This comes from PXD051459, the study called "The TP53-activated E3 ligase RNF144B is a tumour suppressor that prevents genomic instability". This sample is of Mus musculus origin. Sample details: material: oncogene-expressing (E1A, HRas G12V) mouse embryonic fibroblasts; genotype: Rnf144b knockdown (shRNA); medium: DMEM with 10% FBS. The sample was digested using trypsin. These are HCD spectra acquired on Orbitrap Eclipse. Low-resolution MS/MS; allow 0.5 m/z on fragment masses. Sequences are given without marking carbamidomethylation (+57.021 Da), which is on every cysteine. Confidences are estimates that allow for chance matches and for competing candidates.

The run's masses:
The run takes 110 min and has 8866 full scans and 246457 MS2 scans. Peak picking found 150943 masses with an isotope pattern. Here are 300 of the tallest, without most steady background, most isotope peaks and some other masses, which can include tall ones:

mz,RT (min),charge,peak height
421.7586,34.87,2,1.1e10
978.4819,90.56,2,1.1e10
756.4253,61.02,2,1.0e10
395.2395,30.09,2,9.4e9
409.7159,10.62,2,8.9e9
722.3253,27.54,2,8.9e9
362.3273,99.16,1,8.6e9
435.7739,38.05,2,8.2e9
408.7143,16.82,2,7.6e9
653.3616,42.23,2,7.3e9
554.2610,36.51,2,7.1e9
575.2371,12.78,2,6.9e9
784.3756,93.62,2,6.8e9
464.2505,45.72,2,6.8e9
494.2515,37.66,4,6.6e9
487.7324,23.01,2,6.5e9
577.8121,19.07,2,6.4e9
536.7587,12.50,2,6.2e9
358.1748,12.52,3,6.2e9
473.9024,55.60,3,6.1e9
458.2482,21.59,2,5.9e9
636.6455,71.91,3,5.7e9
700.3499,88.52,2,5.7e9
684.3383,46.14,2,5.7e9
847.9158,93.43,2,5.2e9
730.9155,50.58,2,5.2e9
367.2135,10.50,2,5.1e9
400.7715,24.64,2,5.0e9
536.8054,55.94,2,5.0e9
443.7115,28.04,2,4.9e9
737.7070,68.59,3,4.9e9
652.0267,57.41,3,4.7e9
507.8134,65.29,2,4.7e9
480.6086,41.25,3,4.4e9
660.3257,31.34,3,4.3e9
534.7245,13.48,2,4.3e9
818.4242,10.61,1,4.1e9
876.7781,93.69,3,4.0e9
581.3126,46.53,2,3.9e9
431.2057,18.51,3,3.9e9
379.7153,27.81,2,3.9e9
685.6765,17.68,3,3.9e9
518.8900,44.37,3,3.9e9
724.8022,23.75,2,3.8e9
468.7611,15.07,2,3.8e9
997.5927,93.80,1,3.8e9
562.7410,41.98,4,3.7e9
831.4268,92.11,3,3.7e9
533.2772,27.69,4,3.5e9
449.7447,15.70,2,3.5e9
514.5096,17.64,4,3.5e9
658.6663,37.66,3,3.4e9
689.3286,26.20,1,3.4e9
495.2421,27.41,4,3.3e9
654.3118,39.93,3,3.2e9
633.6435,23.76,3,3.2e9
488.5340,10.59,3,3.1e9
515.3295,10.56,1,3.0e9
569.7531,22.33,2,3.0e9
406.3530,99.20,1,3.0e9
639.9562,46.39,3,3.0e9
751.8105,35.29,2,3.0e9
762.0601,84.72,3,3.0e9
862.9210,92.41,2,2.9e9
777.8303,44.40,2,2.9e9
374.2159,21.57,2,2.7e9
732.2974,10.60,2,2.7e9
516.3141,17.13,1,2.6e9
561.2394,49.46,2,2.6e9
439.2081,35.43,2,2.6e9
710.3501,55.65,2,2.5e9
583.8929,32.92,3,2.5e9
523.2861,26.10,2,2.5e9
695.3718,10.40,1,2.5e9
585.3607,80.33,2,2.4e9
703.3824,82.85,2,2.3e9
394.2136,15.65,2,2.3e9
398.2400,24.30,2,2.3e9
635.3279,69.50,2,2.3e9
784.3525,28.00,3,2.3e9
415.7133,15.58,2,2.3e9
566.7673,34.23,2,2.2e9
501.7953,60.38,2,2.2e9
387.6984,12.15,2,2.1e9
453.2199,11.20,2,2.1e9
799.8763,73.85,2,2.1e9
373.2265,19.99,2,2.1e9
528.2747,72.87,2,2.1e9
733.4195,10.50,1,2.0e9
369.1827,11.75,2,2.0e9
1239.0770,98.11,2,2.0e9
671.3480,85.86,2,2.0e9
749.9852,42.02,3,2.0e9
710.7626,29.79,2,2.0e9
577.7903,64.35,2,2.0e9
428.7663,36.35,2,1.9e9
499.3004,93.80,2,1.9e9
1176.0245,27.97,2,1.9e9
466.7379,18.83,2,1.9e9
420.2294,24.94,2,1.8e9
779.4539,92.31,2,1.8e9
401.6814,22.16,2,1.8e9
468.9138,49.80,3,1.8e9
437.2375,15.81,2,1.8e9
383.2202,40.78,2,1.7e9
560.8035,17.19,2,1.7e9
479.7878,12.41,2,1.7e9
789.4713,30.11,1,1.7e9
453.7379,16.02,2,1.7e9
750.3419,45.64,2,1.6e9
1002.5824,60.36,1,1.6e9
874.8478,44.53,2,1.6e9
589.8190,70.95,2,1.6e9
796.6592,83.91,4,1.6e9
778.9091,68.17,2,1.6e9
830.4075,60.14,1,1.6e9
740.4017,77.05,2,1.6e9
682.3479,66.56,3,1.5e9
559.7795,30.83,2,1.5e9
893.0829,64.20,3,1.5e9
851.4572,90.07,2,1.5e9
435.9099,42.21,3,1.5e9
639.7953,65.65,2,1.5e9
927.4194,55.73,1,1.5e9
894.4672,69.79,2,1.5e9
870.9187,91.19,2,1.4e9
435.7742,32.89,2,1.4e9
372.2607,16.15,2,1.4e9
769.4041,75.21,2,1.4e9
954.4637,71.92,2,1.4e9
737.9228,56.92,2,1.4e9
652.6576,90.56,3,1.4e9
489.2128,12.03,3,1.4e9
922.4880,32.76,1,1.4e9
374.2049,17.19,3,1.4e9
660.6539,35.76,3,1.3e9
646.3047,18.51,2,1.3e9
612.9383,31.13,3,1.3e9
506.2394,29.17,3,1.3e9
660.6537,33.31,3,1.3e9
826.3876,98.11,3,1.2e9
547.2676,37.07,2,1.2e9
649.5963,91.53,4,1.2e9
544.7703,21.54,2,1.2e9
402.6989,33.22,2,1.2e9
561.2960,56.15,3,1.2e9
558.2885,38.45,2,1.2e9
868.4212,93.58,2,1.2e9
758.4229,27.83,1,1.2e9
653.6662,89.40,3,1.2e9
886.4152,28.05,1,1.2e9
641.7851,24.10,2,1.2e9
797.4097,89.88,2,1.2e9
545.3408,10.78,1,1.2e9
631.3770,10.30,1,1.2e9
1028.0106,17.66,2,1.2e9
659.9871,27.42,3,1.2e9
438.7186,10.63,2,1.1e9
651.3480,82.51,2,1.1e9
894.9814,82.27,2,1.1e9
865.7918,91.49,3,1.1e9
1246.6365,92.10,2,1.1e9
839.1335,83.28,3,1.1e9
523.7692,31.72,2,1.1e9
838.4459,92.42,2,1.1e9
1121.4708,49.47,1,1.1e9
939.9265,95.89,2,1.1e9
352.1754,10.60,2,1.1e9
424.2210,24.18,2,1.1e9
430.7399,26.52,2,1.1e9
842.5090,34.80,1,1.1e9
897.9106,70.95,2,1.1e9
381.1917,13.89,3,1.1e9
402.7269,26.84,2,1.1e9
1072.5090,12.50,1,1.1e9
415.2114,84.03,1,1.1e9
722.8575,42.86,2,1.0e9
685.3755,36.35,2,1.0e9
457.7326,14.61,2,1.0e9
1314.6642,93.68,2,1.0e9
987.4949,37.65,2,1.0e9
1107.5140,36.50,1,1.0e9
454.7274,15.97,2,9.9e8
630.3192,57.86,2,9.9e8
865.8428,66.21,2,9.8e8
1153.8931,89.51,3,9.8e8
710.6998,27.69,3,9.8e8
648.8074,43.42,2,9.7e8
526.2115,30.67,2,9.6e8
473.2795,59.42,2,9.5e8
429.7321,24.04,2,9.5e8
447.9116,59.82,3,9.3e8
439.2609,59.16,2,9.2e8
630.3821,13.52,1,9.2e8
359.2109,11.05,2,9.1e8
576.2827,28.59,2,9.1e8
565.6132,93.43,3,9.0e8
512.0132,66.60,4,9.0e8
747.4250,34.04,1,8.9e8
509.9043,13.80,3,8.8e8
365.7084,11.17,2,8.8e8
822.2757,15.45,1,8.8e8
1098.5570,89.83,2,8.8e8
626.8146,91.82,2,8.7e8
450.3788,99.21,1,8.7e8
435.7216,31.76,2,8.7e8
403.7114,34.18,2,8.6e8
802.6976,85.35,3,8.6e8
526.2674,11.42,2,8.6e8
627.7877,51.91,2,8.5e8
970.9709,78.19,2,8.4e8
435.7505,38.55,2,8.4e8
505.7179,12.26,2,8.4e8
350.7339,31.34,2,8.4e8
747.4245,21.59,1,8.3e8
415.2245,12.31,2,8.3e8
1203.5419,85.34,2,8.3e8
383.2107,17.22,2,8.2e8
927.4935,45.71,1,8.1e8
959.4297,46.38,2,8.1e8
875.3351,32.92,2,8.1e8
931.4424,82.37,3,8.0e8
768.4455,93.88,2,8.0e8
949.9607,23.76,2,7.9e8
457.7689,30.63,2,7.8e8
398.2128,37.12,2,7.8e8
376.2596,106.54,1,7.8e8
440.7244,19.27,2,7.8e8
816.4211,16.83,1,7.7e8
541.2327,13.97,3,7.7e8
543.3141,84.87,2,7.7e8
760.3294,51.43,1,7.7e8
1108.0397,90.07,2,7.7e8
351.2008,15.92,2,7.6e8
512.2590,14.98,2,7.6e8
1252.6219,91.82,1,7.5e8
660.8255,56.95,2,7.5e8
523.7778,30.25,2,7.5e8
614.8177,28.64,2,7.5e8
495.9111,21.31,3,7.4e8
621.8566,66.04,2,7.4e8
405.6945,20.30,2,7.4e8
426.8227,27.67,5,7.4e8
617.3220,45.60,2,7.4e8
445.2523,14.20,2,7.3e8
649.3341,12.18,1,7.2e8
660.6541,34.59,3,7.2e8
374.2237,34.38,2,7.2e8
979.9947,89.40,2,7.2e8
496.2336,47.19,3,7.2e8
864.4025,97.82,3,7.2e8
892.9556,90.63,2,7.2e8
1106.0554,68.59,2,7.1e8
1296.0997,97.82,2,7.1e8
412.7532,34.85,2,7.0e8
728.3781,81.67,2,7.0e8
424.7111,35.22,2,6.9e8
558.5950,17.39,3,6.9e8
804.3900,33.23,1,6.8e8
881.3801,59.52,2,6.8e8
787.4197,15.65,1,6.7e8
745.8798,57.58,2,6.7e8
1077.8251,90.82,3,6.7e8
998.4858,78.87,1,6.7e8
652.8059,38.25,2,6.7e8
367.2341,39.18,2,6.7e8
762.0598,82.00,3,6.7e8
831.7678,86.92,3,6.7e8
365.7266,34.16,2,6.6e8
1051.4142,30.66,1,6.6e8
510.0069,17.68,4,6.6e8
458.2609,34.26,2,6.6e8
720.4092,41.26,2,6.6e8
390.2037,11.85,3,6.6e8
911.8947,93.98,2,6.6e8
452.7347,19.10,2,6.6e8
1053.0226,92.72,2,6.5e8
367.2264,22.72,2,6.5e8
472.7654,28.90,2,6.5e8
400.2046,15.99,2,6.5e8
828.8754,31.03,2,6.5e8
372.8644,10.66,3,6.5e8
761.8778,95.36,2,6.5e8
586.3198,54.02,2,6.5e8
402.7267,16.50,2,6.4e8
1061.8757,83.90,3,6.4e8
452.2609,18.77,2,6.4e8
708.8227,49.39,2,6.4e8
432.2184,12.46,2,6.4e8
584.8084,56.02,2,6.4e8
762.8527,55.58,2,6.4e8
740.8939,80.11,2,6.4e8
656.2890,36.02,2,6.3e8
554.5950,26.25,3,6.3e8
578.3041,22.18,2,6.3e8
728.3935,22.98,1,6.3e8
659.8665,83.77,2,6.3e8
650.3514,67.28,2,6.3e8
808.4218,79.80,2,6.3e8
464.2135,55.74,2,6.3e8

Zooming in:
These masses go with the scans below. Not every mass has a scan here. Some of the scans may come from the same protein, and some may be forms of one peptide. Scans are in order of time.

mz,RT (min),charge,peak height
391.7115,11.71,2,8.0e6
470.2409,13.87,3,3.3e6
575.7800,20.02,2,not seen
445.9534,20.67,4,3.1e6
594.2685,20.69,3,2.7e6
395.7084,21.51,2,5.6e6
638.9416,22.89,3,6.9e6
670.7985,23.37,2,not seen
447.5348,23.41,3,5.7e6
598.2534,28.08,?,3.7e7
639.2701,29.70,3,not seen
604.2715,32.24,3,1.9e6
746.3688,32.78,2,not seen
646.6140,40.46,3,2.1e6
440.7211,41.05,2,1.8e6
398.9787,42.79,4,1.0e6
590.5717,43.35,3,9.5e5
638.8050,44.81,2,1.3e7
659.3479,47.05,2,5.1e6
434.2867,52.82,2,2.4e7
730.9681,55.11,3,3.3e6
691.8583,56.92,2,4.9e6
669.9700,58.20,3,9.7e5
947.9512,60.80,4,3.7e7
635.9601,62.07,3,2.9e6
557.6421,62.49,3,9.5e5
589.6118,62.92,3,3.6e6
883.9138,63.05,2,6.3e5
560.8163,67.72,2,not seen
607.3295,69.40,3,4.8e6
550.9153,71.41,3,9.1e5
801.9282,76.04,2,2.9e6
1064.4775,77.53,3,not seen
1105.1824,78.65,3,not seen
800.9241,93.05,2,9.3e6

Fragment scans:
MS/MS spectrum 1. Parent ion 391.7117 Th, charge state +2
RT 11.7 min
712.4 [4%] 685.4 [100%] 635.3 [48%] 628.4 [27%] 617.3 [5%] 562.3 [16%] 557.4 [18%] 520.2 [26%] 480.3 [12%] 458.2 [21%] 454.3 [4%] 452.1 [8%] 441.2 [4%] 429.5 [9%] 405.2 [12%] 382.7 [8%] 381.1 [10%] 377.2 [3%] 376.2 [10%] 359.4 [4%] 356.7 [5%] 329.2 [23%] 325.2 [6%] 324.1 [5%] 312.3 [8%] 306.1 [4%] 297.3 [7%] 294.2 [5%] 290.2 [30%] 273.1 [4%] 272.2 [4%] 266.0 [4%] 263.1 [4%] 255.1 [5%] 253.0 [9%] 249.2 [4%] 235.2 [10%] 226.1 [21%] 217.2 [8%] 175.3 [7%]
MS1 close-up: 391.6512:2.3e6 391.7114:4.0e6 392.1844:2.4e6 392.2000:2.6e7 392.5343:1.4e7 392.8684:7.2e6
Best candidate: PGAVEGPR (99%)
From: Calcium/calmodulin-dependent protein kinase type 1 (Camk1, Q91YS8)
Interpreted peaks: 272.2 [y2 +PR], 329.2 [y3 +G], 458.2 [y4 +E], 557.4 [y5 +V], 628.4 [y6 +A], 685.4 [y7 +G], 226.1 [b3 +PGA], 325.2 [b4 +V], 454.3 [b5 +E], 255.1 [y2-NH3], 441.2 [y4-NH3], 297.3 [a4], 382.7 [p-H2O(2+)]

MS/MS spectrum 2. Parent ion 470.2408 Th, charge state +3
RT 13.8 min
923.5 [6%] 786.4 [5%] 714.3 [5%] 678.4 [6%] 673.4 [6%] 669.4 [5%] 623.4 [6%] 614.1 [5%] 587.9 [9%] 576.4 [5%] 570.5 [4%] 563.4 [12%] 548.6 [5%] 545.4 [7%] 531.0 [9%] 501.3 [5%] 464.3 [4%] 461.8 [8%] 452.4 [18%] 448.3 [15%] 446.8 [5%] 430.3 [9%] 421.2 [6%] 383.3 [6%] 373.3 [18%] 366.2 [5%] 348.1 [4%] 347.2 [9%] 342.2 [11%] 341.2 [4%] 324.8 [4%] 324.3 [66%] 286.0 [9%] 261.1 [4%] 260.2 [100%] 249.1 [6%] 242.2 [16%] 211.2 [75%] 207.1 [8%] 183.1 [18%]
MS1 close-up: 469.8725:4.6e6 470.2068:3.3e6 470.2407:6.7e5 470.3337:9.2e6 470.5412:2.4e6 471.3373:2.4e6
Best candidate: AYNHHIQELQR (90%)
From: Vacuolar protein sorting-associated protein 18 homolog (Vps18, Q8R307)
Interpreted peaks: 545.4 [y4], 673.4 [y5 +Q], 786.4 [y6 +I], 923.5 [y7 +H], 531.0 [y8(2+) +H], 587.9 [y9(2+) +N], 669.4 [y10(2+) +Y], 623.4 [b5], 207.1 [a2]

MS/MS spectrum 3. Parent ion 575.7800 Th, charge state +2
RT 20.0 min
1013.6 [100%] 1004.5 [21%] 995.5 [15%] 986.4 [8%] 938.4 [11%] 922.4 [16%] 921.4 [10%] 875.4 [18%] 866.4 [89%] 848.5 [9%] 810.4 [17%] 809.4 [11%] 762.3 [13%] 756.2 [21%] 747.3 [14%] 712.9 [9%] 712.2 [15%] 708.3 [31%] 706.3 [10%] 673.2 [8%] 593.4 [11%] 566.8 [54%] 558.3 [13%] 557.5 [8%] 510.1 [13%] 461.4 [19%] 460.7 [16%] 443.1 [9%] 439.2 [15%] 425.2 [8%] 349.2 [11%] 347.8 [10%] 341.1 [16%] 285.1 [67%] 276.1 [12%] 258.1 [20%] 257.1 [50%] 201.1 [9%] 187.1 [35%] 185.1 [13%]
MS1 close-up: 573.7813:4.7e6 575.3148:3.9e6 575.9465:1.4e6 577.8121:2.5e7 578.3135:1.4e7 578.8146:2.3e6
Best candidate: HFGTPTAYEK (99%)
From: Xaa-Pro aminopeptidase 1 (Xpnpep1, Q6P1B1)
Interpreted peaks: 276.1 [y2 +EK], 439.2 [y3 +Y], 510.1 [y4 +A], 708.3 [y6 +PT], 809.4 [y7 +T], 866.4 [y8 +G], 1013.6 [y9 +F], 285.1 [b2 +HF], 443.1 [b4 +GT], 712.2 [b7 +PTA], 875.4 [b8 +Y], 1004.5 [b9 +E], 995.5 [y9-H2O], 425.2 [b4-H2O], 986.4 [b9-H2O], 257.1 [a2], 566.8 [p-H2O(2+)]

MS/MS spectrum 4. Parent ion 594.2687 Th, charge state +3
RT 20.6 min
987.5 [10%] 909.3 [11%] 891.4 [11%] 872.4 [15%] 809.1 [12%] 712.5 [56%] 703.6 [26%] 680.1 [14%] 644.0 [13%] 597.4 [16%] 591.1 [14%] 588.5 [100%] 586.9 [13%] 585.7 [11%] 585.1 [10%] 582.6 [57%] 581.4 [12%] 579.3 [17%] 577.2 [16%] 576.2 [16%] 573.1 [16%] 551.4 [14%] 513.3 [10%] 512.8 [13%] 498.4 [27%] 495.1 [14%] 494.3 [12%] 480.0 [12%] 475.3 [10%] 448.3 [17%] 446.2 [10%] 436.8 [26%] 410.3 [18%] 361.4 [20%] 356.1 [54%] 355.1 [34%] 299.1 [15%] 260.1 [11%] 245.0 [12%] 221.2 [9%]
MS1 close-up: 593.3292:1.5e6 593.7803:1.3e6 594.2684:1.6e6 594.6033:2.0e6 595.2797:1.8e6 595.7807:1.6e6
Best candidate: EDLHNANDCDVHTLK (99%)
From: SRSF protein kinase 1 (Srpk1, O70551)
Interpreted peaks: 260.1 [y2 +LK], 361.4 [y3 +T], 498.4 [y4 +H], 597.4 [y5 +V], 872.4 [y7 +CD], 436.8 [y7(2+)], 987.5 [y8 +D], 494.3 [y8(2+)], 586.9 [y10(2+) +AN], 644.0 [y11(2+) +N], 513.3 [y13(3+) +LH], 245.0 [b2 +ED], 495.1 [b4 +LH], 909.3 [b8], 579.3 [y5-H2O], 891.4 [b8-H2O], 809.1 [b14-H2O(2+)], 551.4 [y9(2+) or y14(3+)], 712.5 [y6 or y12(2+)], 588.5 [p-H2O(3+)]

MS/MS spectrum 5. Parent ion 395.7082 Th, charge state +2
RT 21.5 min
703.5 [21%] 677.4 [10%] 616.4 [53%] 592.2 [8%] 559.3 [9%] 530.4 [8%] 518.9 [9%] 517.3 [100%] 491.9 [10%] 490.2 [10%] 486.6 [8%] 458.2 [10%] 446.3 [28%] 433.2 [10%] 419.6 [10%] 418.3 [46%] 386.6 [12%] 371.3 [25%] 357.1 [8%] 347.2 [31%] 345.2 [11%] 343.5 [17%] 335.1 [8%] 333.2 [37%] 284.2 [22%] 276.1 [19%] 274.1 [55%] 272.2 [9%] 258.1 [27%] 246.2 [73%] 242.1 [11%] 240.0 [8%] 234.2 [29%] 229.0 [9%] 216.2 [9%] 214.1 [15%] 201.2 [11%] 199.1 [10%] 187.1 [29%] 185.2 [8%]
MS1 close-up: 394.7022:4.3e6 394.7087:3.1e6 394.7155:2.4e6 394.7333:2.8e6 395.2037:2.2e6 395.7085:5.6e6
Best candidate: no confident match

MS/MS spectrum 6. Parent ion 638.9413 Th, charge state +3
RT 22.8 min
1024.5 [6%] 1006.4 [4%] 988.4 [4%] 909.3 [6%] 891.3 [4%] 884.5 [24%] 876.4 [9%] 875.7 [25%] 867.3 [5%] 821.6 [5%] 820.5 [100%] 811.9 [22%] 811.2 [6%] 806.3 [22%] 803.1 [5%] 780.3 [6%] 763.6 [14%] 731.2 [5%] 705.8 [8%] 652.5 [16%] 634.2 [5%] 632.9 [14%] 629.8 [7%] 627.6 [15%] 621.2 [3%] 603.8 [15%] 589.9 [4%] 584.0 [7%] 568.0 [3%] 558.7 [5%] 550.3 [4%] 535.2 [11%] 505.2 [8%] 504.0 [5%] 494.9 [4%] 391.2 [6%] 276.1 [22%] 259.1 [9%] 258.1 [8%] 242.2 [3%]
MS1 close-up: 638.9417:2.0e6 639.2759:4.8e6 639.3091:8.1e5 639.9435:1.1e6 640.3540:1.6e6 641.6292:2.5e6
Best candidate: FQNDRTEDEQFNDEK (99%)
From: Calcium-binding protein 39 (Cab39, Q06138)
Interpreted peaks: 391.2 [y3 +DEK], 780.3 [y6 +QFN], 909.3 [y7 +E], 1024.5 [y8 +D], 627.6 [y10(2+) +TE], 763.6 [y12(2+) +DR], 884.5 [y14(2+) +QN], 1006.4 [b8], 634.2 [y5-H2O], 988.4 [b8-H2O], 258.1 [b2-H2O or y2-H2O], 259.1 [b2-NH3 or y2-NH3], 276.1 [y2 or b2], 820.5 [y13(2+) or b13(2+)]

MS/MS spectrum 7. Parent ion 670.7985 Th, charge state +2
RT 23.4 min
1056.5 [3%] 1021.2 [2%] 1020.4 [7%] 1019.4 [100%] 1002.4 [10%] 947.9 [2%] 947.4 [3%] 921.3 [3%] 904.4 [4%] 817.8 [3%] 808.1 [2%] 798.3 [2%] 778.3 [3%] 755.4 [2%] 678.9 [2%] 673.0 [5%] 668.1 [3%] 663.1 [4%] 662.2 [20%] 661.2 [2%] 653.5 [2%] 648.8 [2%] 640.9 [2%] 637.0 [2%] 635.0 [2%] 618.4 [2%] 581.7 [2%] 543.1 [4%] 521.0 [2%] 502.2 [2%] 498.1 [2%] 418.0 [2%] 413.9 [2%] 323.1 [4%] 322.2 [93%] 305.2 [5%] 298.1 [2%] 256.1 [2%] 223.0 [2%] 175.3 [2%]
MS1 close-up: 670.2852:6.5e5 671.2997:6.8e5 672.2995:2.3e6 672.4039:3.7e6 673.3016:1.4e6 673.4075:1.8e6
Best candidate: RQEEETMDFR (99%)
From: RAC-alpha serine/threonine-protein kinase (Akt1, P31750)
Interpreted peaks: 322.2 [y2 +FR], 1056.5 [y8], 904.4 [b7], 1019.4 [b8 +D], 305.2 [y2-NH3], 1002.4 [b8-NH3], 1020.4 [b8+i]

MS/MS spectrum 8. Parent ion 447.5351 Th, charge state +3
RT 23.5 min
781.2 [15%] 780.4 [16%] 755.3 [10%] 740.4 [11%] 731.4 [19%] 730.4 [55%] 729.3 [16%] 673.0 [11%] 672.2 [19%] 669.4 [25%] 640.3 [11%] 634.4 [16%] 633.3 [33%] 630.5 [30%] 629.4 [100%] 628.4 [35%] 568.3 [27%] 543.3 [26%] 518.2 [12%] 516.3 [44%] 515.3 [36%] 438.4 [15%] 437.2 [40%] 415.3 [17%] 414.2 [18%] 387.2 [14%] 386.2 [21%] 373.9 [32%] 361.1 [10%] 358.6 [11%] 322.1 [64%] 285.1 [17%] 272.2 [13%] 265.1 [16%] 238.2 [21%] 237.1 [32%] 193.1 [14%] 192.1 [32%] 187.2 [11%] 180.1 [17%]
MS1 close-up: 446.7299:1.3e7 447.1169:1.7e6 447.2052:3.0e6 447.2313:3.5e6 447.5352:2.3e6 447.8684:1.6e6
Best candidate: RQEEETMDFR (99%)
From: RAC-alpha serine/threonine-protein kinase (Akt1, P31750)
Interpreted peaks: 322.1 [y2 +FR], 437.2 [y3 +D], 568.3 [y4 +M], 669.4 [y5 +T], 285.1 [b2 +RQ], 414.2 [b3 +E], 543.3 [b4 +E], 272.2 [b4(2+)], 672.2 [b5 +E], 780.4 [y6-H2O], 755.3 [b6-H2O], 386.2 [a3], 515.3 [a4], 438.4 [y3+i]

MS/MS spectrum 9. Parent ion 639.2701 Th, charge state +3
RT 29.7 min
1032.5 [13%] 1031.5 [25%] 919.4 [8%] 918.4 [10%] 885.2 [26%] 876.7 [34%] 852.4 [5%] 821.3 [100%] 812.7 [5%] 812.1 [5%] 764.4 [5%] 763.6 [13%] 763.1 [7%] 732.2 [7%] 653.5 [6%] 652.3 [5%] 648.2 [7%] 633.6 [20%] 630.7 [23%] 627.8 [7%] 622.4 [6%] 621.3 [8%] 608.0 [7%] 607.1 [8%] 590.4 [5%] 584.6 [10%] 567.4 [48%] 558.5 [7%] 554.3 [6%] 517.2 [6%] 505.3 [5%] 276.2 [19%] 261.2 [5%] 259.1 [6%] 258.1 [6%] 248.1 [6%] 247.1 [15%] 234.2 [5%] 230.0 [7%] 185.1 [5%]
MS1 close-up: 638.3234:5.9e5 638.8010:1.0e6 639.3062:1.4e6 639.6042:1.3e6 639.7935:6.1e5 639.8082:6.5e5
Best candidate: FQNDRTEDEQFN[Deamidated]DEK (50%); FQNDRTEDEQ[Deamidated]FNDEK (20%); FQN[Deamidated]DRTEDEQFNDEK (10%); FQNDR[Deamidated]TEDEQFNDEK (5%)
From: Calcium-binding protein 39 (Cab39, Q06138)
Interpreted peaks (first sequence): 590.4 [y14(3+)], 505.3 [b4], 276.2 [y2 or b2], 584.6 [y14-H2O(3+) or y14-NH3(3+)], 763.6 [b12(2+) or y12(2+)], 821.3 [y13(2+) or b13(2+)], 885.2 [y14(2+) or b14(2+)], 633.6 [p-H2O(3+)]

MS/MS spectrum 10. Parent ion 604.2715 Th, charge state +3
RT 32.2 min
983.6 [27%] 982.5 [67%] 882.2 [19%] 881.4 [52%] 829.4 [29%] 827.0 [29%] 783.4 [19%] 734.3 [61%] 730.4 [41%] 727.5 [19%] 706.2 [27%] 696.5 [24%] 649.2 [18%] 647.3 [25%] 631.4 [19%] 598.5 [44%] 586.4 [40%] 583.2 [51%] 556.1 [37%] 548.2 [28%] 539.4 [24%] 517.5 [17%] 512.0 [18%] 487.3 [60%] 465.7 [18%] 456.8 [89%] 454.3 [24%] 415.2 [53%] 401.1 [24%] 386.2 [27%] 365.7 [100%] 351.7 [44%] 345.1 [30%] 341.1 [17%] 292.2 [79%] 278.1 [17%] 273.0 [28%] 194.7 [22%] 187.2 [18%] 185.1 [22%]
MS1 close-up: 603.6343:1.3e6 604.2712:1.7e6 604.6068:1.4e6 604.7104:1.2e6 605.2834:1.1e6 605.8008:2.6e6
Best candidate: RCHEFVTFSCPGADK (99%)
From: Protein kinase C alpha type (Prkca, P20444) (or a close relative)
Interpreted peaks: 487.3 [y5], 647.3 [y6 +C], 734.3 [y7 +S], 881.4 [y8 +F], 982.5 [y9 +T], 454.3 [b3 +RCH], 583.2 [b4 +E], 292.2 [b4(2+)], 730.4 [b5 +F], 365.7 [b5(2+)], 829.4 [b6 +V], 415.2 [b6(2+)], 465.7 [b7(2+) +T], 539.4 [b8(2+) +F], 517.5 [b13(3+)], 456.8 [b7-H2O(2+)], 598.5 [p-H2O(3+)], 882.2 [y8+i], 983.6 [y9+i]

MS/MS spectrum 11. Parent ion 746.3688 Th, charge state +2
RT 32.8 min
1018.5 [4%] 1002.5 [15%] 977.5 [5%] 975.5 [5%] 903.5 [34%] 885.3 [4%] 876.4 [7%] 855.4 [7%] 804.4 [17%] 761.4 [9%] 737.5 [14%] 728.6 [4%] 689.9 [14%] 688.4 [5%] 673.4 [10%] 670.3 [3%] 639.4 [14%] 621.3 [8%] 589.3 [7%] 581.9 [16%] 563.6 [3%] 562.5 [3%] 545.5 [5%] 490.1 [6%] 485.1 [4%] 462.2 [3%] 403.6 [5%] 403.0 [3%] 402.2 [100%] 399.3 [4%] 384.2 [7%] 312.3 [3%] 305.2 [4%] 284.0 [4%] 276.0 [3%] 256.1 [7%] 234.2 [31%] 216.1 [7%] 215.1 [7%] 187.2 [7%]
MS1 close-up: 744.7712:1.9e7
Best candidate: LTDCVVMRDPASK (99%)
From: Heterogeneous nuclear ribonucleoproteins A2/B1 (Hnrnpa2b1, O88569)
Interpreted peaks: 234.2 [y2 +SK], 305.2 [y3 +A], 402.2 [y4 +P], 673.4 [y6 +RD], 804.4 [y7 +M], 903.5 [y8 +V], 1002.5 [y9 +V], 581.9 [y10(2+) +C], 639.4 [y11(2+) +D], 689.9 [y12(2+) +T], 215.1 [b2 +LT], 490.1 [b4 +DC], 589.3 [b5 +V], 688.4 [b6 +V], 975.5 [b8 +MR], 216.1 [y2-H2O], 384.2 [y4-H2O], 312.3 [b3-H2O], 670.3 [b6-H2O], 187.2 [a2], 462.2 [a4], 737.5 [p-H2O(2+)]

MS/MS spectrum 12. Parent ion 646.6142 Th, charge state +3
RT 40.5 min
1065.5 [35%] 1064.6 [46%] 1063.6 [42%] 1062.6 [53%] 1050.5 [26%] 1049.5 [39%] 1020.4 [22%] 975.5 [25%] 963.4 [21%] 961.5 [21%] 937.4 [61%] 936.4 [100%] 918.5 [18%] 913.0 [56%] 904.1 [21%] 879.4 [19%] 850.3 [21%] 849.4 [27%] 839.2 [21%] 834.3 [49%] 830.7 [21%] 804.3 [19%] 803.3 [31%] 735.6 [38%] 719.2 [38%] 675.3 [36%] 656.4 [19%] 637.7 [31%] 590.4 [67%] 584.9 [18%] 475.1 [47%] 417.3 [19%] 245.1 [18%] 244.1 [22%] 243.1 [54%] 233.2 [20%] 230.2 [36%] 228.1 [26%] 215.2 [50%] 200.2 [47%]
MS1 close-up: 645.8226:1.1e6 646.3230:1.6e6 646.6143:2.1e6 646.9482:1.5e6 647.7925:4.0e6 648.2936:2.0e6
Best candidate: IFREEQN[Deamidated]GEDEDGGWR (85%)
From: GRB10-interacting GYF protein 2 (Gigyf2, Q6Y7W8)
Interpreted peaks: 475.1 [y4], 590.4 [y5 +D], 719.2 [y6 +E], 834.3 [y7 +D], 963.4 [y8 +E], 1020.4 [y9 +G], 839.2 [y14(2+)], 913.0 [y15(2+) +F], 417.3 [b3 +IFR], 675.3 [b5 +EE], 803.3 [b6 +Q], 975.5 [b8 +N[Deamidated]G], 243.1 [b2-H2O], 233.2 [a2], 804.3 [b6+i]

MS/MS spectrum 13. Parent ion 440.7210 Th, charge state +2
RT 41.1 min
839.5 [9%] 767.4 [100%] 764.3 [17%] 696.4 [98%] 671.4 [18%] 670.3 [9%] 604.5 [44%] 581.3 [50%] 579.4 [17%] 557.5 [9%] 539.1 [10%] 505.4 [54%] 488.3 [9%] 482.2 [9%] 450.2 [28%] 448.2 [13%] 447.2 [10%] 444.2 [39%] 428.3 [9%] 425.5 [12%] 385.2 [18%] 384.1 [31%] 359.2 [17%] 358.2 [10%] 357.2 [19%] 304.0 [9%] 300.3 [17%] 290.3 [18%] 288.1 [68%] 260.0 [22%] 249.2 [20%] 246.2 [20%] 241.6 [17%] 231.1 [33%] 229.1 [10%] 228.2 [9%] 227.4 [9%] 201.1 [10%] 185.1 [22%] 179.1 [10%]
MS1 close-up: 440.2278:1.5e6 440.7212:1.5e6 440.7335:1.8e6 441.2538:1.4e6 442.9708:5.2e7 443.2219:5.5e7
Best candidate: IADMGFAR (99%)
From: Cyclin-dependent kinase 8 (Cdk8, Q8R3L8) (or a close relative)
Interpreted peaks: 246.2 [y2 +AR], 450.2 [y4 +GF], 581.3 [y5 +M], 696.4 [y6 +D], 767.4 [y7 +A], 384.1 [y7(2+)], 185.1 [b2 +IA], 300.3 [b3 +D], 488.3 [b5 +MG], 229.1 [y2-NH3]

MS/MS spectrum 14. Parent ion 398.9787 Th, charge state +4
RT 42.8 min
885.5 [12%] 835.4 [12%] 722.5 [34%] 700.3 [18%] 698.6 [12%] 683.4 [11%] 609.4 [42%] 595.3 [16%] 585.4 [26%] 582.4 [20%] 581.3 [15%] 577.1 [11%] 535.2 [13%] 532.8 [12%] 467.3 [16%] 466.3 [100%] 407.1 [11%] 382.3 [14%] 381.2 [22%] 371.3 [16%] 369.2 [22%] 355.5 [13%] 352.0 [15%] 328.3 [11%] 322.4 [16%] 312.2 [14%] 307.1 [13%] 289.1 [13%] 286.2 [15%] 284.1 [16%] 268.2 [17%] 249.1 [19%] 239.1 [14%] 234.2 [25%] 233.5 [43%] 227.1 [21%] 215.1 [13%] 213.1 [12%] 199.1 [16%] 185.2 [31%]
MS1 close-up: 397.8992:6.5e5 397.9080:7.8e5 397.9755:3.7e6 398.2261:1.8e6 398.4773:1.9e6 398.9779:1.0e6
Best candidate: YLERPLLLEPGHR (99%)
From: Tubulin--tyrosine ligase (Ttl, P38585)
Interpreted peaks: 312.2 [y2 +HR], 369.2 [y3 +G], 185.2 [y3(2+)], 466.3 [y4 +P], 233.5 [y4(2+)], 595.3 [y5 +E], 885.5 [b7], 249.1 [a2], 467.3 [y4+i]

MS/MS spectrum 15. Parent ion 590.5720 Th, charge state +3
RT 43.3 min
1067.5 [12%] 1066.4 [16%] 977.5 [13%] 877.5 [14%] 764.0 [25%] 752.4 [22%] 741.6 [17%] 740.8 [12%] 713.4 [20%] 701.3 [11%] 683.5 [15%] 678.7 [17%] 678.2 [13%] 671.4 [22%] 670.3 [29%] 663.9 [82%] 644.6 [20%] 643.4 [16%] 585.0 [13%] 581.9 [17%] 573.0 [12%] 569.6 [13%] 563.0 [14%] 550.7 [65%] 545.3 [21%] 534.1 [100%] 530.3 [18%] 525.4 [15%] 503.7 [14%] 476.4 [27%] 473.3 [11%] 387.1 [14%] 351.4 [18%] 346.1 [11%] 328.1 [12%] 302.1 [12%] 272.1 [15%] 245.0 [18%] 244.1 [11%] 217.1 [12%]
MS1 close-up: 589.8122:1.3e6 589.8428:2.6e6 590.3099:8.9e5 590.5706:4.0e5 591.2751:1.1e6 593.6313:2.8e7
Best candidate: ECDWLN[Deamidated]SYHQTCR (70%)
From: Xaa-Pro aminopeptidase 1 (Xpnpep1, Q6P1B1), if the peptide is right
Interpreted peaks: 701.3 [y5], 351.4 [y5(2+)], 476.4 [y7(2+) +SY], 1066.4 [y8 +N[Deamidated]], 534.1 [y8(2+)], 683.5 [y10(2+) +WL], 740.8 [y11(2+) +D], 272.1 [b2-H2O], 387.1 [b3-H2O], 1067.5 [y8+i]

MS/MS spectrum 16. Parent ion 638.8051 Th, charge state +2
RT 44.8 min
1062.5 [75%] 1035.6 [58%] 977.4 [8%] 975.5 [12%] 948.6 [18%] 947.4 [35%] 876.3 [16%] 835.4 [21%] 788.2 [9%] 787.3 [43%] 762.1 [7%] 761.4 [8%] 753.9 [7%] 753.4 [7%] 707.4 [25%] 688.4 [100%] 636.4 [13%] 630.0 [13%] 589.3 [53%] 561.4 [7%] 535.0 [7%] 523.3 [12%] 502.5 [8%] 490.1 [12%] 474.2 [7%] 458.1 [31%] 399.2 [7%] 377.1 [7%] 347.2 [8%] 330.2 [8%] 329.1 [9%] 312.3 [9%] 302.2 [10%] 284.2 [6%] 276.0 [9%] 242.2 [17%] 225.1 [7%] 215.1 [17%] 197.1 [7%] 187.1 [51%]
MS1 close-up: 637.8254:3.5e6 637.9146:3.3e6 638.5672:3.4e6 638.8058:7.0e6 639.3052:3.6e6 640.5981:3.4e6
Against scan 11, this peptide measures about 215.13 Da lighter. The peaks in common include scan 11's b2, b4 and b8. Moved by the same mass, divided by the ion's charge: that scan's y6 to 458.1 (y4 here), y7 to 589.3 (y5 here), y8 to 688.4 (y6 here), y9 to 787.3 (y7 here), y10(2+) to 474.2 (y8(2+) here).
Best candidate: LTDCVVMRDPA (99%)
From: Heterogeneous nuclear ribonucleoproteins A2/B1 (Hnrnpa2b1, O88569)
Interpreted peaks: 458.1 [y4], 589.3 [y5 +M], 688.4 [y6 +V], 787.3 [y7 +V], 947.4 [y8 +C], 474.2 [y8(2+)], 1062.5 [y9 +D], 215.1 [b2 +LT], 330.2 [b3 +D], 490.1 [b4 +C], 975.5 [b8], 284.2 [y3-H2O], 197.1 [b2-H2O], 312.3 [b3-H2O], 561.4 [a5], 187.1 [y2 or a2], 302.2 [y3 or a3], 630.0 [p-H2O(2+)], 788.2 [y7+i], 948.6 [y8+i]

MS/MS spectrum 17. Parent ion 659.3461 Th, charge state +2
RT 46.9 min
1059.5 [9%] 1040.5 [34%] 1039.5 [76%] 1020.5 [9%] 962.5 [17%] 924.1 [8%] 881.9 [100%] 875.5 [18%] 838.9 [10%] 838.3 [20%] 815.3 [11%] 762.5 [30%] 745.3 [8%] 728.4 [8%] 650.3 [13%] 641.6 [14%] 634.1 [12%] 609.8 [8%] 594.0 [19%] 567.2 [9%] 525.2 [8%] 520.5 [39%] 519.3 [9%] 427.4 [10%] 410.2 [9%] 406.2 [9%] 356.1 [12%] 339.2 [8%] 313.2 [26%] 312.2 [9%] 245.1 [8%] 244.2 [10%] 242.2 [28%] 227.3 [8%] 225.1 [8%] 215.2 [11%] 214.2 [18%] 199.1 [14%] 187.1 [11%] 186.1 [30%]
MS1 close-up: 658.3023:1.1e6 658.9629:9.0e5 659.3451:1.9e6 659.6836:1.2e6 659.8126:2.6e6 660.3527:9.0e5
Best candidate: LQNSIQDLCVK (99%)
From: Condensin-2 complex subunit G2 (Ncapg2, Q6DFV1)
Interpreted peaks: 406.2 [y3 +CVK], 519.3 [y4 +L], 634.1 [y5 +D], 762.5 [y6 +Q], 875.5 [y7 +I], 962.5 [y8 +S], 242.2 [b2 +LQ], 356.1 [b3 +N], 745.3 [y6-NH3], 1059.5 [y9-NH3], 225.1 [b2-NH3], 339.2 [b3-NH3], 214.2 [a2], 650.3 [p-H2O(2+)]

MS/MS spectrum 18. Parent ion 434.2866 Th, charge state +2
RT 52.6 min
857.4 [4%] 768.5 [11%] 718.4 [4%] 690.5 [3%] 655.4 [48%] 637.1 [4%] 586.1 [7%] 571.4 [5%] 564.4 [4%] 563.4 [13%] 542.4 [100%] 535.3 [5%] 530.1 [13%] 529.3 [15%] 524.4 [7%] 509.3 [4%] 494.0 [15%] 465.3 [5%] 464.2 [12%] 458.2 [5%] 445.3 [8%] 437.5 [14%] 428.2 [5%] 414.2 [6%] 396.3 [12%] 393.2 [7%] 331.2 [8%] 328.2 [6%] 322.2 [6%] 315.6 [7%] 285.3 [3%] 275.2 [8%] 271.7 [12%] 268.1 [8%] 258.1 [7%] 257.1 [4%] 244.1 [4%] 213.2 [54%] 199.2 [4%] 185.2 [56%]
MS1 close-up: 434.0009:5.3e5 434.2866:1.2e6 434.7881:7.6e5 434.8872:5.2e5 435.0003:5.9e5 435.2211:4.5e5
Best candidate: VLLPGLQK (90%)
From: Fumarate hydratase, mitochondrial (Fh, P97807)
Interpreted peaks: 275.2 [y2 +QK], 445.3 [y4 +GL], 542.4 [y5 +P], 271.7 [y5(2+)], 655.4 [y6 +L], 328.2 [y6(2+)], 768.5 [y7 +L], 213.2 [b2 +VL], 257.1 [y2-H2O], 258.1 [y2-NH3], 428.2 [y4-NH3], 524.4 [y5-H2O], 185.2 [a2]

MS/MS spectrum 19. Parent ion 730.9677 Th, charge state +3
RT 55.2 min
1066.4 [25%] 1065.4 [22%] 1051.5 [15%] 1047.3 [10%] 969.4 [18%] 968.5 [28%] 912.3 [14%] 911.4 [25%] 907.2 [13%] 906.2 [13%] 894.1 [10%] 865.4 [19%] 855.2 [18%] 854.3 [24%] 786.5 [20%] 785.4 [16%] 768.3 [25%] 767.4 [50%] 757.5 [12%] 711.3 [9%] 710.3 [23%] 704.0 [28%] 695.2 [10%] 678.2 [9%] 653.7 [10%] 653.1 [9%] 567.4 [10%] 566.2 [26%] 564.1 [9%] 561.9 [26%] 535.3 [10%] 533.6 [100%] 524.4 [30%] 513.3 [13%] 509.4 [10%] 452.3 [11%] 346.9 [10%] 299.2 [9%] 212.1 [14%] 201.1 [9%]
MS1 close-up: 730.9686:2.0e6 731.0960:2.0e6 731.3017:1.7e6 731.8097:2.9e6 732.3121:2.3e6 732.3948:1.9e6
Best candidate: N[Deamidated]MGGPYGGGNYGPGGSGGSGGYGGR (35%); NMGGPYGGGN[Deamidated]YGPGGSGGSGGYGGR (5%)
From: Heterogeneous nuclear ribonucleoproteins A2/B1 (Hnrnpa2b1, O88569), if the peptide is right
Interpreted peaks (first sequence): 452.3 [y4], 566.2 [y6 +GG], 653.1 [y7 +S], 710.3 [y8 +G], 767.4 [y9 +G], 854.3 [y10 +S], 911.4 [y11 +G], 968.5 [y12 +G], 1065.4 [y13 +P], 533.6 [y13(2+)], 561.9 [y14(2+) +G], 757.5 [y18(2+)], 678.2 [b7], 906.2 [b10 +GGN], 524.4 [y13-H2O(2+)], 567.4 [y6+i], 711.3 [y8+i], 768.3 [y9+i], 912.3 [y11+i], 969.4 [y12+i]

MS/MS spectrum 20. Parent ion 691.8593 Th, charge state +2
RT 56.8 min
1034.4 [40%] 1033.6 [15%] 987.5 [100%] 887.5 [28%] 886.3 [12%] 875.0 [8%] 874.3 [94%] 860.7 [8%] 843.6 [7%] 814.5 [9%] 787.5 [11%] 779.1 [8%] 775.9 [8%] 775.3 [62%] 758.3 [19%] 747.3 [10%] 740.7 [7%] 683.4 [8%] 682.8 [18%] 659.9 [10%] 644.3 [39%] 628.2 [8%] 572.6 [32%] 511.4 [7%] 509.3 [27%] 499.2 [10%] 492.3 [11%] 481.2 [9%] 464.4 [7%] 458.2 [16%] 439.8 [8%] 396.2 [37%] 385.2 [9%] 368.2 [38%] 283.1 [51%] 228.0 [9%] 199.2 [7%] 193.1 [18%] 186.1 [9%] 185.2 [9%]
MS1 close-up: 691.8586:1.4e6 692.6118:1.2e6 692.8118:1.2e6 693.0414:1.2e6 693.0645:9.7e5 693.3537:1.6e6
Best candidate: PANILVMGEGPER (99%)
From: Cyclin-dependent kinase 8 (Cdk8, Q8R3L8) (or a close relative)
Interpreted peaks: 458.2 [y4], 644.3 [y6 +GE], 775.3 [y7 +M], 874.3 [y8 +V], 987.5 [y9 +L], 283.1 [b3 +PAN], 396.2 [b4 +I], 509.3 [b5 +L], 758.3 [y7-NH3], 492.3 [b5-NH3], 368.2 [a4], 481.2 [a5], 682.8 [p-H2O(2+)]

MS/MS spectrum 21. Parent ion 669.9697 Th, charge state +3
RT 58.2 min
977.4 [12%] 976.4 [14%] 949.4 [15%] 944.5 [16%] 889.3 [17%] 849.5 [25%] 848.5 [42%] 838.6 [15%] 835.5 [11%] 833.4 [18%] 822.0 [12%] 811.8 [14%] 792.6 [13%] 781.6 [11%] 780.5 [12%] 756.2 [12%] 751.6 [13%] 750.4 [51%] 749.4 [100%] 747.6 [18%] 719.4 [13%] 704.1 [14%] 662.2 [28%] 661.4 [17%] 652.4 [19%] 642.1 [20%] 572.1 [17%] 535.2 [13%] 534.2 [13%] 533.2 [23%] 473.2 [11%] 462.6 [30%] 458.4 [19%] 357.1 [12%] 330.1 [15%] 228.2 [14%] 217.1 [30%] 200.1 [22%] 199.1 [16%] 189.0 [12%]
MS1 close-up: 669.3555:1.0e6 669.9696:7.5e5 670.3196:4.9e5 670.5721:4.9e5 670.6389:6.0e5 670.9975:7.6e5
Best candidate: SELQDMEAQQVSEAESAR (99%)
From: Golgin subfamily A member 5 (Golga5, Q9QYE6)
Interpreted peaks: 533.2 [y5], 662.2 [y6 +E], 749.4 [y7 +S], 848.5 [y8 +V], 976.4 [y9 +Q], 217.1 [b2 +SE], 330.1 [b3 +L], 458.4 [b4 +Q], 833.4 [b7 +DME], 838.6 [b15(2+)], 199.1 [b2-H2O], 189.0 [a2], 750.4 [y7+i], 849.5 [y8+i]

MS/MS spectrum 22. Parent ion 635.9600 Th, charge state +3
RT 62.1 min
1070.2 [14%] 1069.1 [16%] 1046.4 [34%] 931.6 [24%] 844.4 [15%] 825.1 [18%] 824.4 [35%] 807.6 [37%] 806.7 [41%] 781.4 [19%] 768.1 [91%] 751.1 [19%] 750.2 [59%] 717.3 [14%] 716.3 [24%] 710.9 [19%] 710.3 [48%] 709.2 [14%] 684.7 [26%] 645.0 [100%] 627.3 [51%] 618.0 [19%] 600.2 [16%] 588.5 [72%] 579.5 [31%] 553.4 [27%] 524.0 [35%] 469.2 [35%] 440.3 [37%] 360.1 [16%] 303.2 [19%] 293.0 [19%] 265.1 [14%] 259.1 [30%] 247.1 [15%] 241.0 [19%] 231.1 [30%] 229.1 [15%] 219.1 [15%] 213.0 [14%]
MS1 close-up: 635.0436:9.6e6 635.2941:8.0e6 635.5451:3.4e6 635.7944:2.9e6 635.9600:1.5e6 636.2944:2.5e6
Best candidate: EELDMLEDSQYIHQR (99%)
From: DNA excision repair protein ERCC-6-like (Ercc6l, Q8BHK9)
Interpreted peaks: 303.2 [y2 +QR], 440.3 [y3 +H], 553.4 [y4 +I], 716.3 [y5 +Y], 844.4 [y6 +Q], 931.6 [y7 +S], 1046.4 [y8 +D], 524.0 [y8(2+)], 588.5 [y9(2+) +E], 645.0 [y10(2+) +L], 710.3 [y11(2+) +M], 768.1 [y12(2+) +D], 824.4 [y13(2+) +L], 259.1 [b2 +EE], 618.0 [b5 +LDM], 241.0 [b2-H2O], 469.2 [b4-H2O], 600.2 [b5-H2O], 231.1 [a2], 717.3 [y5+i]

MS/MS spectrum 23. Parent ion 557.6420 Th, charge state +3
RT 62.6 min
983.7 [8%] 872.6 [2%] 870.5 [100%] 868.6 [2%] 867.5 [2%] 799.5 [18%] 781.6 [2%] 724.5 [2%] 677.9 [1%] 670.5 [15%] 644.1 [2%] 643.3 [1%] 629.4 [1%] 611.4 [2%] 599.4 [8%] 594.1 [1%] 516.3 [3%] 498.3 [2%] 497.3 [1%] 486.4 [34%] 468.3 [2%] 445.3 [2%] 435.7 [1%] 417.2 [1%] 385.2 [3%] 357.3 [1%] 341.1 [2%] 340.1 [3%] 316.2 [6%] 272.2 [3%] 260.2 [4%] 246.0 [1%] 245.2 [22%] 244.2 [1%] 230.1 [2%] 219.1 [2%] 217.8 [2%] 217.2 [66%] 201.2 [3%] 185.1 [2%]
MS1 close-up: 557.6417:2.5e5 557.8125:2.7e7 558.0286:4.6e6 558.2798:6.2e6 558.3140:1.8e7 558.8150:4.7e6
Best candidate: KWHSM[Oxidation]LANEKAPIK selected as M+2 (30%)
From: SPRY domain-containing protein 4 (Spryd4, Q91WK1), if the peptide is right
Interpreted peaks: 260.2 [y2 +IK], 983.7 [y9], 799.5 [y7 or b6], 870.5 [b7 or y8]

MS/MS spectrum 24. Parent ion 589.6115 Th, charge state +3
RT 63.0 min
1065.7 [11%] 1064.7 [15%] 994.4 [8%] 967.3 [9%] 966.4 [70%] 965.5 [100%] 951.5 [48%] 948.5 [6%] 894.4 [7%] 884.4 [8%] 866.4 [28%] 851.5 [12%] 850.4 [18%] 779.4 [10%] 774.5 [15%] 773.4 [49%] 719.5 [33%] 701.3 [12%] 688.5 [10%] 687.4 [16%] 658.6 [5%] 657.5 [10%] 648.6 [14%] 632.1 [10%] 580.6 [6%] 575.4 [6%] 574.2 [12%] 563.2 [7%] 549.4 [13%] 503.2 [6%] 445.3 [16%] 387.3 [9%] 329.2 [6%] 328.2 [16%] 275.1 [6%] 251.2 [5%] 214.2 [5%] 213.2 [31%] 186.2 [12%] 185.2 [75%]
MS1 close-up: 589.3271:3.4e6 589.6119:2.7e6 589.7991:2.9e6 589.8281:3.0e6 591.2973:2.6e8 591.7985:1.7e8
Best candidate: RACDESFQPLGDIMK (99%)
From: GRB10-interacting GYF protein 2 (Gigyf2, Q6Y7W8)
Interpreted peaks: 563.2 [y5], 773.4 [y7 +PL], 387.3 [y7(2+)], 503.2 [b4], 632.1 [b5 +E], 719.5 [b6 +S], 866.4 [b7 +F], 994.4 [b8 +Q], 884.4 [y8-NH3], 701.3 [b6-H2O], 774.5 [y7+i]

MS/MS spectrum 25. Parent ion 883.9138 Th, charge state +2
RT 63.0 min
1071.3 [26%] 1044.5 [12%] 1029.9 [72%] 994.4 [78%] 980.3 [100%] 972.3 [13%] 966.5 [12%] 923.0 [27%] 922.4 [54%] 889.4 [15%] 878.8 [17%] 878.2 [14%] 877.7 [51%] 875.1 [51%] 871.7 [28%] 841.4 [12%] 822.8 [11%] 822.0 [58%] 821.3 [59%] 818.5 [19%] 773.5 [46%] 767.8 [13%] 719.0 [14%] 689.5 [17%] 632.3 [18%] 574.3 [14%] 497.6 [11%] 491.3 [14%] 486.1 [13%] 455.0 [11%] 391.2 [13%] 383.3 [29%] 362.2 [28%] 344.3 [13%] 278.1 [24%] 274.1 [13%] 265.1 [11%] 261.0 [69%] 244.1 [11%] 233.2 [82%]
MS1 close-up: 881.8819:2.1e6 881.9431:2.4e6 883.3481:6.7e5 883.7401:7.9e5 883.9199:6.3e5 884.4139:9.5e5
Same neutral mass as scan 24, at another charge and at about the same time. Recurring here: that scan's b5, b8 and y7.
Best candidate: RACDESFQPLGDIMK (90%)
From: GRB10-interacting GYF protein 2 (Gigyf2, Q6Y7W8)
Interpreted peaks: 278.1 [y2 +MK], 391.2 [y3 +I], 773.5 [y7], 632.3 [b5], 994.4 [b8 +SFQ], 486.1 [b4-NH3], 875.1 [p-H2O(2+)]

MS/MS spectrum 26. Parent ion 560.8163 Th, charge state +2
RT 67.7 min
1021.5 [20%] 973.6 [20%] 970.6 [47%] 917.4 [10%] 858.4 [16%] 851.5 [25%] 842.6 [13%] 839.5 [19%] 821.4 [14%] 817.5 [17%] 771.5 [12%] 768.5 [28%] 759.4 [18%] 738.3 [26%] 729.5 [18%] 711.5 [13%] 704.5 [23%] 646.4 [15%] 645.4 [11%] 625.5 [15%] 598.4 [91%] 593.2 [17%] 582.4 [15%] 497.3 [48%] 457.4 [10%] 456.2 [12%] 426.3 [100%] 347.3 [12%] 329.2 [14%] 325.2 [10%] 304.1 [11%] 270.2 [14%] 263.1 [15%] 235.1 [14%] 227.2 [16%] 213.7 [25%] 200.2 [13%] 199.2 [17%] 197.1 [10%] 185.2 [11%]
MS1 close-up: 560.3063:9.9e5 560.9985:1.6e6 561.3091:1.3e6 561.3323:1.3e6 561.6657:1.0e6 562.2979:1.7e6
Best candidate: VGLLLDYEAK (98%)
From: SPRY domain-containing protein 4 (Spryd4, Q91WK1)
Interpreted peaks: 347.3 [y3 +EAK], 625.5 [y5 +DY], 738.3 [y6 +L], 851.5 [y7 +L], 426.3 [y7(2+)], 1021.5 [y9 +GL], 270.2 [b3 +VGL], 329.2 [y3-H2O]

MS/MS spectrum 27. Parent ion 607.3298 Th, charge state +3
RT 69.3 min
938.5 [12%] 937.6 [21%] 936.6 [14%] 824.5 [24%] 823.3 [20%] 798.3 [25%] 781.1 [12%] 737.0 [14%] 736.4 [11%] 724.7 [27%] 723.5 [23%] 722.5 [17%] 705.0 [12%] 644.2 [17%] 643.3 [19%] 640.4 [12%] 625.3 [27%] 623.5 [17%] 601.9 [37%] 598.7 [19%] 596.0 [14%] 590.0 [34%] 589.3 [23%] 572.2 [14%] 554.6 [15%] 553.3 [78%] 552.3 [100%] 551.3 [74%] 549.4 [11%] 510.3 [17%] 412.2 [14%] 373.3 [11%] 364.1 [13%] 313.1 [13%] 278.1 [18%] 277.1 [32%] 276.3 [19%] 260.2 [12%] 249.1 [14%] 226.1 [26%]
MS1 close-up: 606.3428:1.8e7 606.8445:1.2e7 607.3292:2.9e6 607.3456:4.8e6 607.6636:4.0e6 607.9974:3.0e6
Best candidate: PQSVCAPSEQLLHLIK (99%)
From: Cleavage stimulation factor subunit 1 (Cstf1, Q99LC2)
Interpreted peaks: 260.2 [y2 +IK], 373.3 [y3 +L], 510.3 [y4 +H], 623.5 [y5 +L], 736.4 [y6 +L], 589.3 [y10(2+)], 705.0 [y12(2+) +CA], 226.1 [b2 +PQ], 313.1 [b3 +S], 412.2 [b4 +V], 572.2 [b5 +C], 643.3 [b6 +A], 781.1 [b14(2+)], 625.3 [b6-H2O or y11(2+)]

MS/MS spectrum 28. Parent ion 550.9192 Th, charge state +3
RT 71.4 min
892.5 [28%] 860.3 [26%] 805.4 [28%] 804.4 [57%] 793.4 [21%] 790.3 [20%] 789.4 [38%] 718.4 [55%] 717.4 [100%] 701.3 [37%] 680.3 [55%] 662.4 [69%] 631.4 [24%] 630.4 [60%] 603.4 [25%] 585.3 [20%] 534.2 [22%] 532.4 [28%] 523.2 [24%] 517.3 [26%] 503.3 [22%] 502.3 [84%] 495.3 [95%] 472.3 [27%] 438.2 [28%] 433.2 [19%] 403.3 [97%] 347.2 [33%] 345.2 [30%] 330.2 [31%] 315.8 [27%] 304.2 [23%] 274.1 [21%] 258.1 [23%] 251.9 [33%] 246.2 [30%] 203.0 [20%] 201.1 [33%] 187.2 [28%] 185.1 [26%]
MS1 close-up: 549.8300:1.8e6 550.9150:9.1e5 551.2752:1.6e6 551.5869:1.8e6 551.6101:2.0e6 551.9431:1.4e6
Best candidate: TDWSLSDLEQWDR (55%); CLEMENDRGNRTR (10%)
From: Phosphatidylinositol 3-kinase regulatory subunit beta (Pik3r2, O08908), if the peptide is right
Interpreted peaks (first sequence): 603.4 [b5], 585.3 [b5-H2O], 403.3 [b7(2+) or b3], 472.3 [b4-H2O or y7-H2O(2+)]

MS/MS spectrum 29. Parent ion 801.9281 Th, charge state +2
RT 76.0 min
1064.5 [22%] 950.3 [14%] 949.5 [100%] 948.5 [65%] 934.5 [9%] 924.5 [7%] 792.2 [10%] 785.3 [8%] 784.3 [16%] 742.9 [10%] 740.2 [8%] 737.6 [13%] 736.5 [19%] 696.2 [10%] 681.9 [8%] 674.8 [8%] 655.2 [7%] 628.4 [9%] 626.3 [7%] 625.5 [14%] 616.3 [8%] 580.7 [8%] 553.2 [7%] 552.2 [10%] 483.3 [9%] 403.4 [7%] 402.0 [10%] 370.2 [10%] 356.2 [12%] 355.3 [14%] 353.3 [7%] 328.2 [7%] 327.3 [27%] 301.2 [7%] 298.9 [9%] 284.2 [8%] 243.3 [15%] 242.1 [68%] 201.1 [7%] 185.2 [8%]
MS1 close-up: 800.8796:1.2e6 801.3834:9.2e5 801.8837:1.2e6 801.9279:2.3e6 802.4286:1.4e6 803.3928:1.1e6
Best candidate: LGALQGDPDALTLYR (90%)
From: Vacuolar protein sorting-associated protein 18 homolog (Vps18, Q8R307)
Interpreted peaks: 552.2 [y4], 736.5 [y6 +AL], 948.5 [y8 +PD], 242.1 [b3 +LGA], 355.3 [b4 +L], 483.3 [b5 +Q], 655.2 [b7 +GD], 327.3 [a4]

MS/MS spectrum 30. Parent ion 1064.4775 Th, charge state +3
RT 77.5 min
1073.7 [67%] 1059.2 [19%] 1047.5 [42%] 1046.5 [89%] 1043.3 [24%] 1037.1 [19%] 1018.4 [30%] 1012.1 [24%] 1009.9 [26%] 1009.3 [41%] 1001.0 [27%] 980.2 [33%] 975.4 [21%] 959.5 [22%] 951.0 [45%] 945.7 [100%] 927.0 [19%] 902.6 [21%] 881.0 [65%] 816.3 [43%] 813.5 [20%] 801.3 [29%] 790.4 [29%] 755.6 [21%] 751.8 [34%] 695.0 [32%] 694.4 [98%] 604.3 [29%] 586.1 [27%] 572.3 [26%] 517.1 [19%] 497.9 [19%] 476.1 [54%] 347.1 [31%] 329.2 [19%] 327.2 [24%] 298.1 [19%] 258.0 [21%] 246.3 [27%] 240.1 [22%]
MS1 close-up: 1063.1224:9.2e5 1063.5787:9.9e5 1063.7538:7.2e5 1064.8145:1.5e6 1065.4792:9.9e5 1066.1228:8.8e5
Best candidate: MSQEQWQQQQEEEDERETAALLEEAR (99%)
From: Splicing factor YJU2 (Yju2, Q9D6J3)
Interpreted peaks: 246.3 [y2 +AR], 694.4 [y12(2+)], 751.8 [y13(2+) +D], 816.3 [y14(2+) +E], 881.0 [y15(2+) +E], 945.7 [y16(2+) +E], 1009.3 [y17(2+) +Q], 1073.7 [y18(2+) +Q], 347.1 [b3 +MSQ], 476.1 [b4 +E], 604.3 [b5 +Q], 790.4 [b6 +W], 1046.5 [b8 +QQ], 329.2 [b3-H2O], 1018.4 [a8], 1047.5 [b8+i]

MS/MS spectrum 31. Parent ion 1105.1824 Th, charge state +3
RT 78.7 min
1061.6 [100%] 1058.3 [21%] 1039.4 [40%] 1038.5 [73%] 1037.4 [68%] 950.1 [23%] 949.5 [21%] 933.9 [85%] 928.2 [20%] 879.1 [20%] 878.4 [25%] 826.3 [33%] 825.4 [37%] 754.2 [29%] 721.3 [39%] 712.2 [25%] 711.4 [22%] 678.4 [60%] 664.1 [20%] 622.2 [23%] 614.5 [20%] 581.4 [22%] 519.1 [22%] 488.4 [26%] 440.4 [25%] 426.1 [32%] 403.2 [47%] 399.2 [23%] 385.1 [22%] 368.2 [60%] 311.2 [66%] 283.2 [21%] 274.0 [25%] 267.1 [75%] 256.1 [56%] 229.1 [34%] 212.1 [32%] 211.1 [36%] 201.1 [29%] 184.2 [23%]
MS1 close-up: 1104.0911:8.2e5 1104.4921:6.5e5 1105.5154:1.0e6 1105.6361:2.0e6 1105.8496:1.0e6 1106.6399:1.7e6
Best candidate: SSVELPPYSGTLCSIQAEDELPDAGQEHQR (60%)
From: a variant or close relative of Ubiquitin carboxyl-terminal hydrolase 10 (Usp10, P52479), if the peptide is right
Interpreted peaks: 440.4 [y3 +HQR], 754.2 [y6 +GQE], 825.4 [y7 +A], 1037.4 [y9 +PD], 933.9 [y25(3+)], 274.0 [b3 +SSV], 403.2 [b4 +E], 256.1 [b3-H2O], 385.1 [b4-H2O]

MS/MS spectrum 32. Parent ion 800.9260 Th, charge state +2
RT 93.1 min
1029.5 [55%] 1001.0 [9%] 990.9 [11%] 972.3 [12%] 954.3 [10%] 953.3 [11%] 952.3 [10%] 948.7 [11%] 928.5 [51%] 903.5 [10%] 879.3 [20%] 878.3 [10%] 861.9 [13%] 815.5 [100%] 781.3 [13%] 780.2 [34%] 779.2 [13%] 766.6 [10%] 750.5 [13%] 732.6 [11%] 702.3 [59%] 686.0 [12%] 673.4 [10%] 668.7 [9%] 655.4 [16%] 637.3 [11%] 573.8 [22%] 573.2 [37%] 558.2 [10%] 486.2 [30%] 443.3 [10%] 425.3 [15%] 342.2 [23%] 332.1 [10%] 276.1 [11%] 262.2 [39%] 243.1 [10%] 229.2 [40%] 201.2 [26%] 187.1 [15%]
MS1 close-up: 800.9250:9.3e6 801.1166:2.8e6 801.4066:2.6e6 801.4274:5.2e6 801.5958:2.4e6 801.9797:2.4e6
Best candidate: DLLTETLLESPVDR (99%)
From: Condensin-2 complex subunit G2 (Ncapg2, Q6DFV1)
Interpreted peaks: 486.2 [y4], 573.2 [y5 +S], 702.3 [y6 +E], 815.5 [y7 +L], 928.5 [y8 +L], 1029.5 [y9 +T], 229.2 [b2 +DL], 342.2 [b3 +L], 443.3 [b4 +T], 673.4 [b6 +ET], 425.3 [b4-H2O], 655.4 [b6-H2O], 201.2 [a2]

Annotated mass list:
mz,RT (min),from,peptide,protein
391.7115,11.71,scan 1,PGAVEGPR,Camk1
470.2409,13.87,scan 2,AYNHHIQELQR,Vps18
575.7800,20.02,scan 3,HFGTPTAYEK,Xpnpep1
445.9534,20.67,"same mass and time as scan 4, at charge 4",EDLHNANDCDVHTLK,Srpk1
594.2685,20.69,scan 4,EDLHNANDCDVHTLK,Srpk1
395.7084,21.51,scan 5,not assigned,-
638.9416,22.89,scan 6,FQNDRTEDEQFNDEK,Cab39
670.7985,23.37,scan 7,RQEEETMDFR,Akt1
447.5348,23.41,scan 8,RQEEETMDFR,Akt1
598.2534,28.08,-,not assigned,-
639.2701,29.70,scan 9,FQNDRTEDEQFN[Deamidated]DEK (site uncertain),Cab39
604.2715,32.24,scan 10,RCHEFVTFSCPGADK,Prkca (or a close relative)
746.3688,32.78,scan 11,LTDCVVMRDPASK,Hnrnpa2b1
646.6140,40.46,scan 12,IFREEQN[Deamidated]GEDEDGGWR,Gigyf2
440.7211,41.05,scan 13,IADMGFAR,Cdk8 (or a close relative)
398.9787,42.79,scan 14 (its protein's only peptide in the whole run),YLERPLLLEPGHR,Ttl (rests on one peptide)
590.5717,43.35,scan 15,ECDWLN[Deamidated]SYHQTCR (uncertain),"Xpnpep1, if the peptide is right"
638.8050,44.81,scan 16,LTDCVVMRDPA,Hnrnpa2b1
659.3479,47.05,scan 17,LQNSIQDLCVK,Ncapg2
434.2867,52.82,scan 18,VLLPGLQK,Fh
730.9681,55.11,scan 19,N[Deamidated]MGGPYGGGNYGPGGSGGSGGYGGR (only a guess),"Hnrnpa2b1, if the peptide is right"
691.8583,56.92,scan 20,PANILVMGEGPER,Cdk8 (or a close relative)
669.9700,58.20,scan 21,SELQDMEAQQVSEAESAR,Golga5
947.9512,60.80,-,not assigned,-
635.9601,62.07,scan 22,EELDMLEDSQYIHQR,Ercc6l
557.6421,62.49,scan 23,KWHSM[Oxidation]LANEKAPIK selected as M+2 (only a guess),"Spryd4, if the peptide is right"
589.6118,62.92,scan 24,RACDESFQPLGDIMK,Gigyf2
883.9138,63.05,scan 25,RACDESFQPLGDIMK,Gigyf2
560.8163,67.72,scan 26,VGLLLDYEAK,Spryd4
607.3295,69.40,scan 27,PQSVCAPSEQLLHLIK,Cstf1
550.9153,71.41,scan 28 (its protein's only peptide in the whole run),TDWSLSDLEQWDR (uncertain),"Pik3r2, if the peptide is right (rests on one peptide)"
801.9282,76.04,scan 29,LGALQGDPDALTLYR,Vps18
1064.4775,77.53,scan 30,MSQEQWQQQQEEEDERETAALLEEAR,Yju2
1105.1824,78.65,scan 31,SSVELPPYSGTLCSIQAEDELPDAGQEHQR (uncertain),"a variant or close relative of Usp10, if the peptide is right"
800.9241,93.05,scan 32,DLLTETLLESPVDR,Ncapg2

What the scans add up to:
- Scans 2 and 29: 2 peptides of Vacuolar protein sorting-associated protein 18 homolog (Vps18, Q8R307). These scans cover residues 503-517 and 811-821 of its 973 residues.
- Scans 11 and 16: 2 peptides of Heterogeneous nuclear ribonucleoproteins A2/B1 (Hnrnpa2b1, O88569). These scans cover residues 47-59 of its 353 residues. Scan 19 may belong here too.
- Scans 12, 24 and 25: 2 peptides of GRB10-interacting GYF protein 2 (Gigyf2, Q6Y7W8). These scans cover residues 207-222 and 572-586 of its 1291 residues.
- Scans 13 and 20: 2 peptides of Cyclin-dependent kinase 8 (Cdk8, Q8R3L8). These scans cover residues 154-166 and 171-178 of its 464 residues. Each could also come from a close relative.
- Scans 17 and 32: 2 peptides of Condensin-2 complex subunit G2 (Ncapg2, Q6DFV1). These scans cover residues 56-69 and 140-150 of its 1138 residues.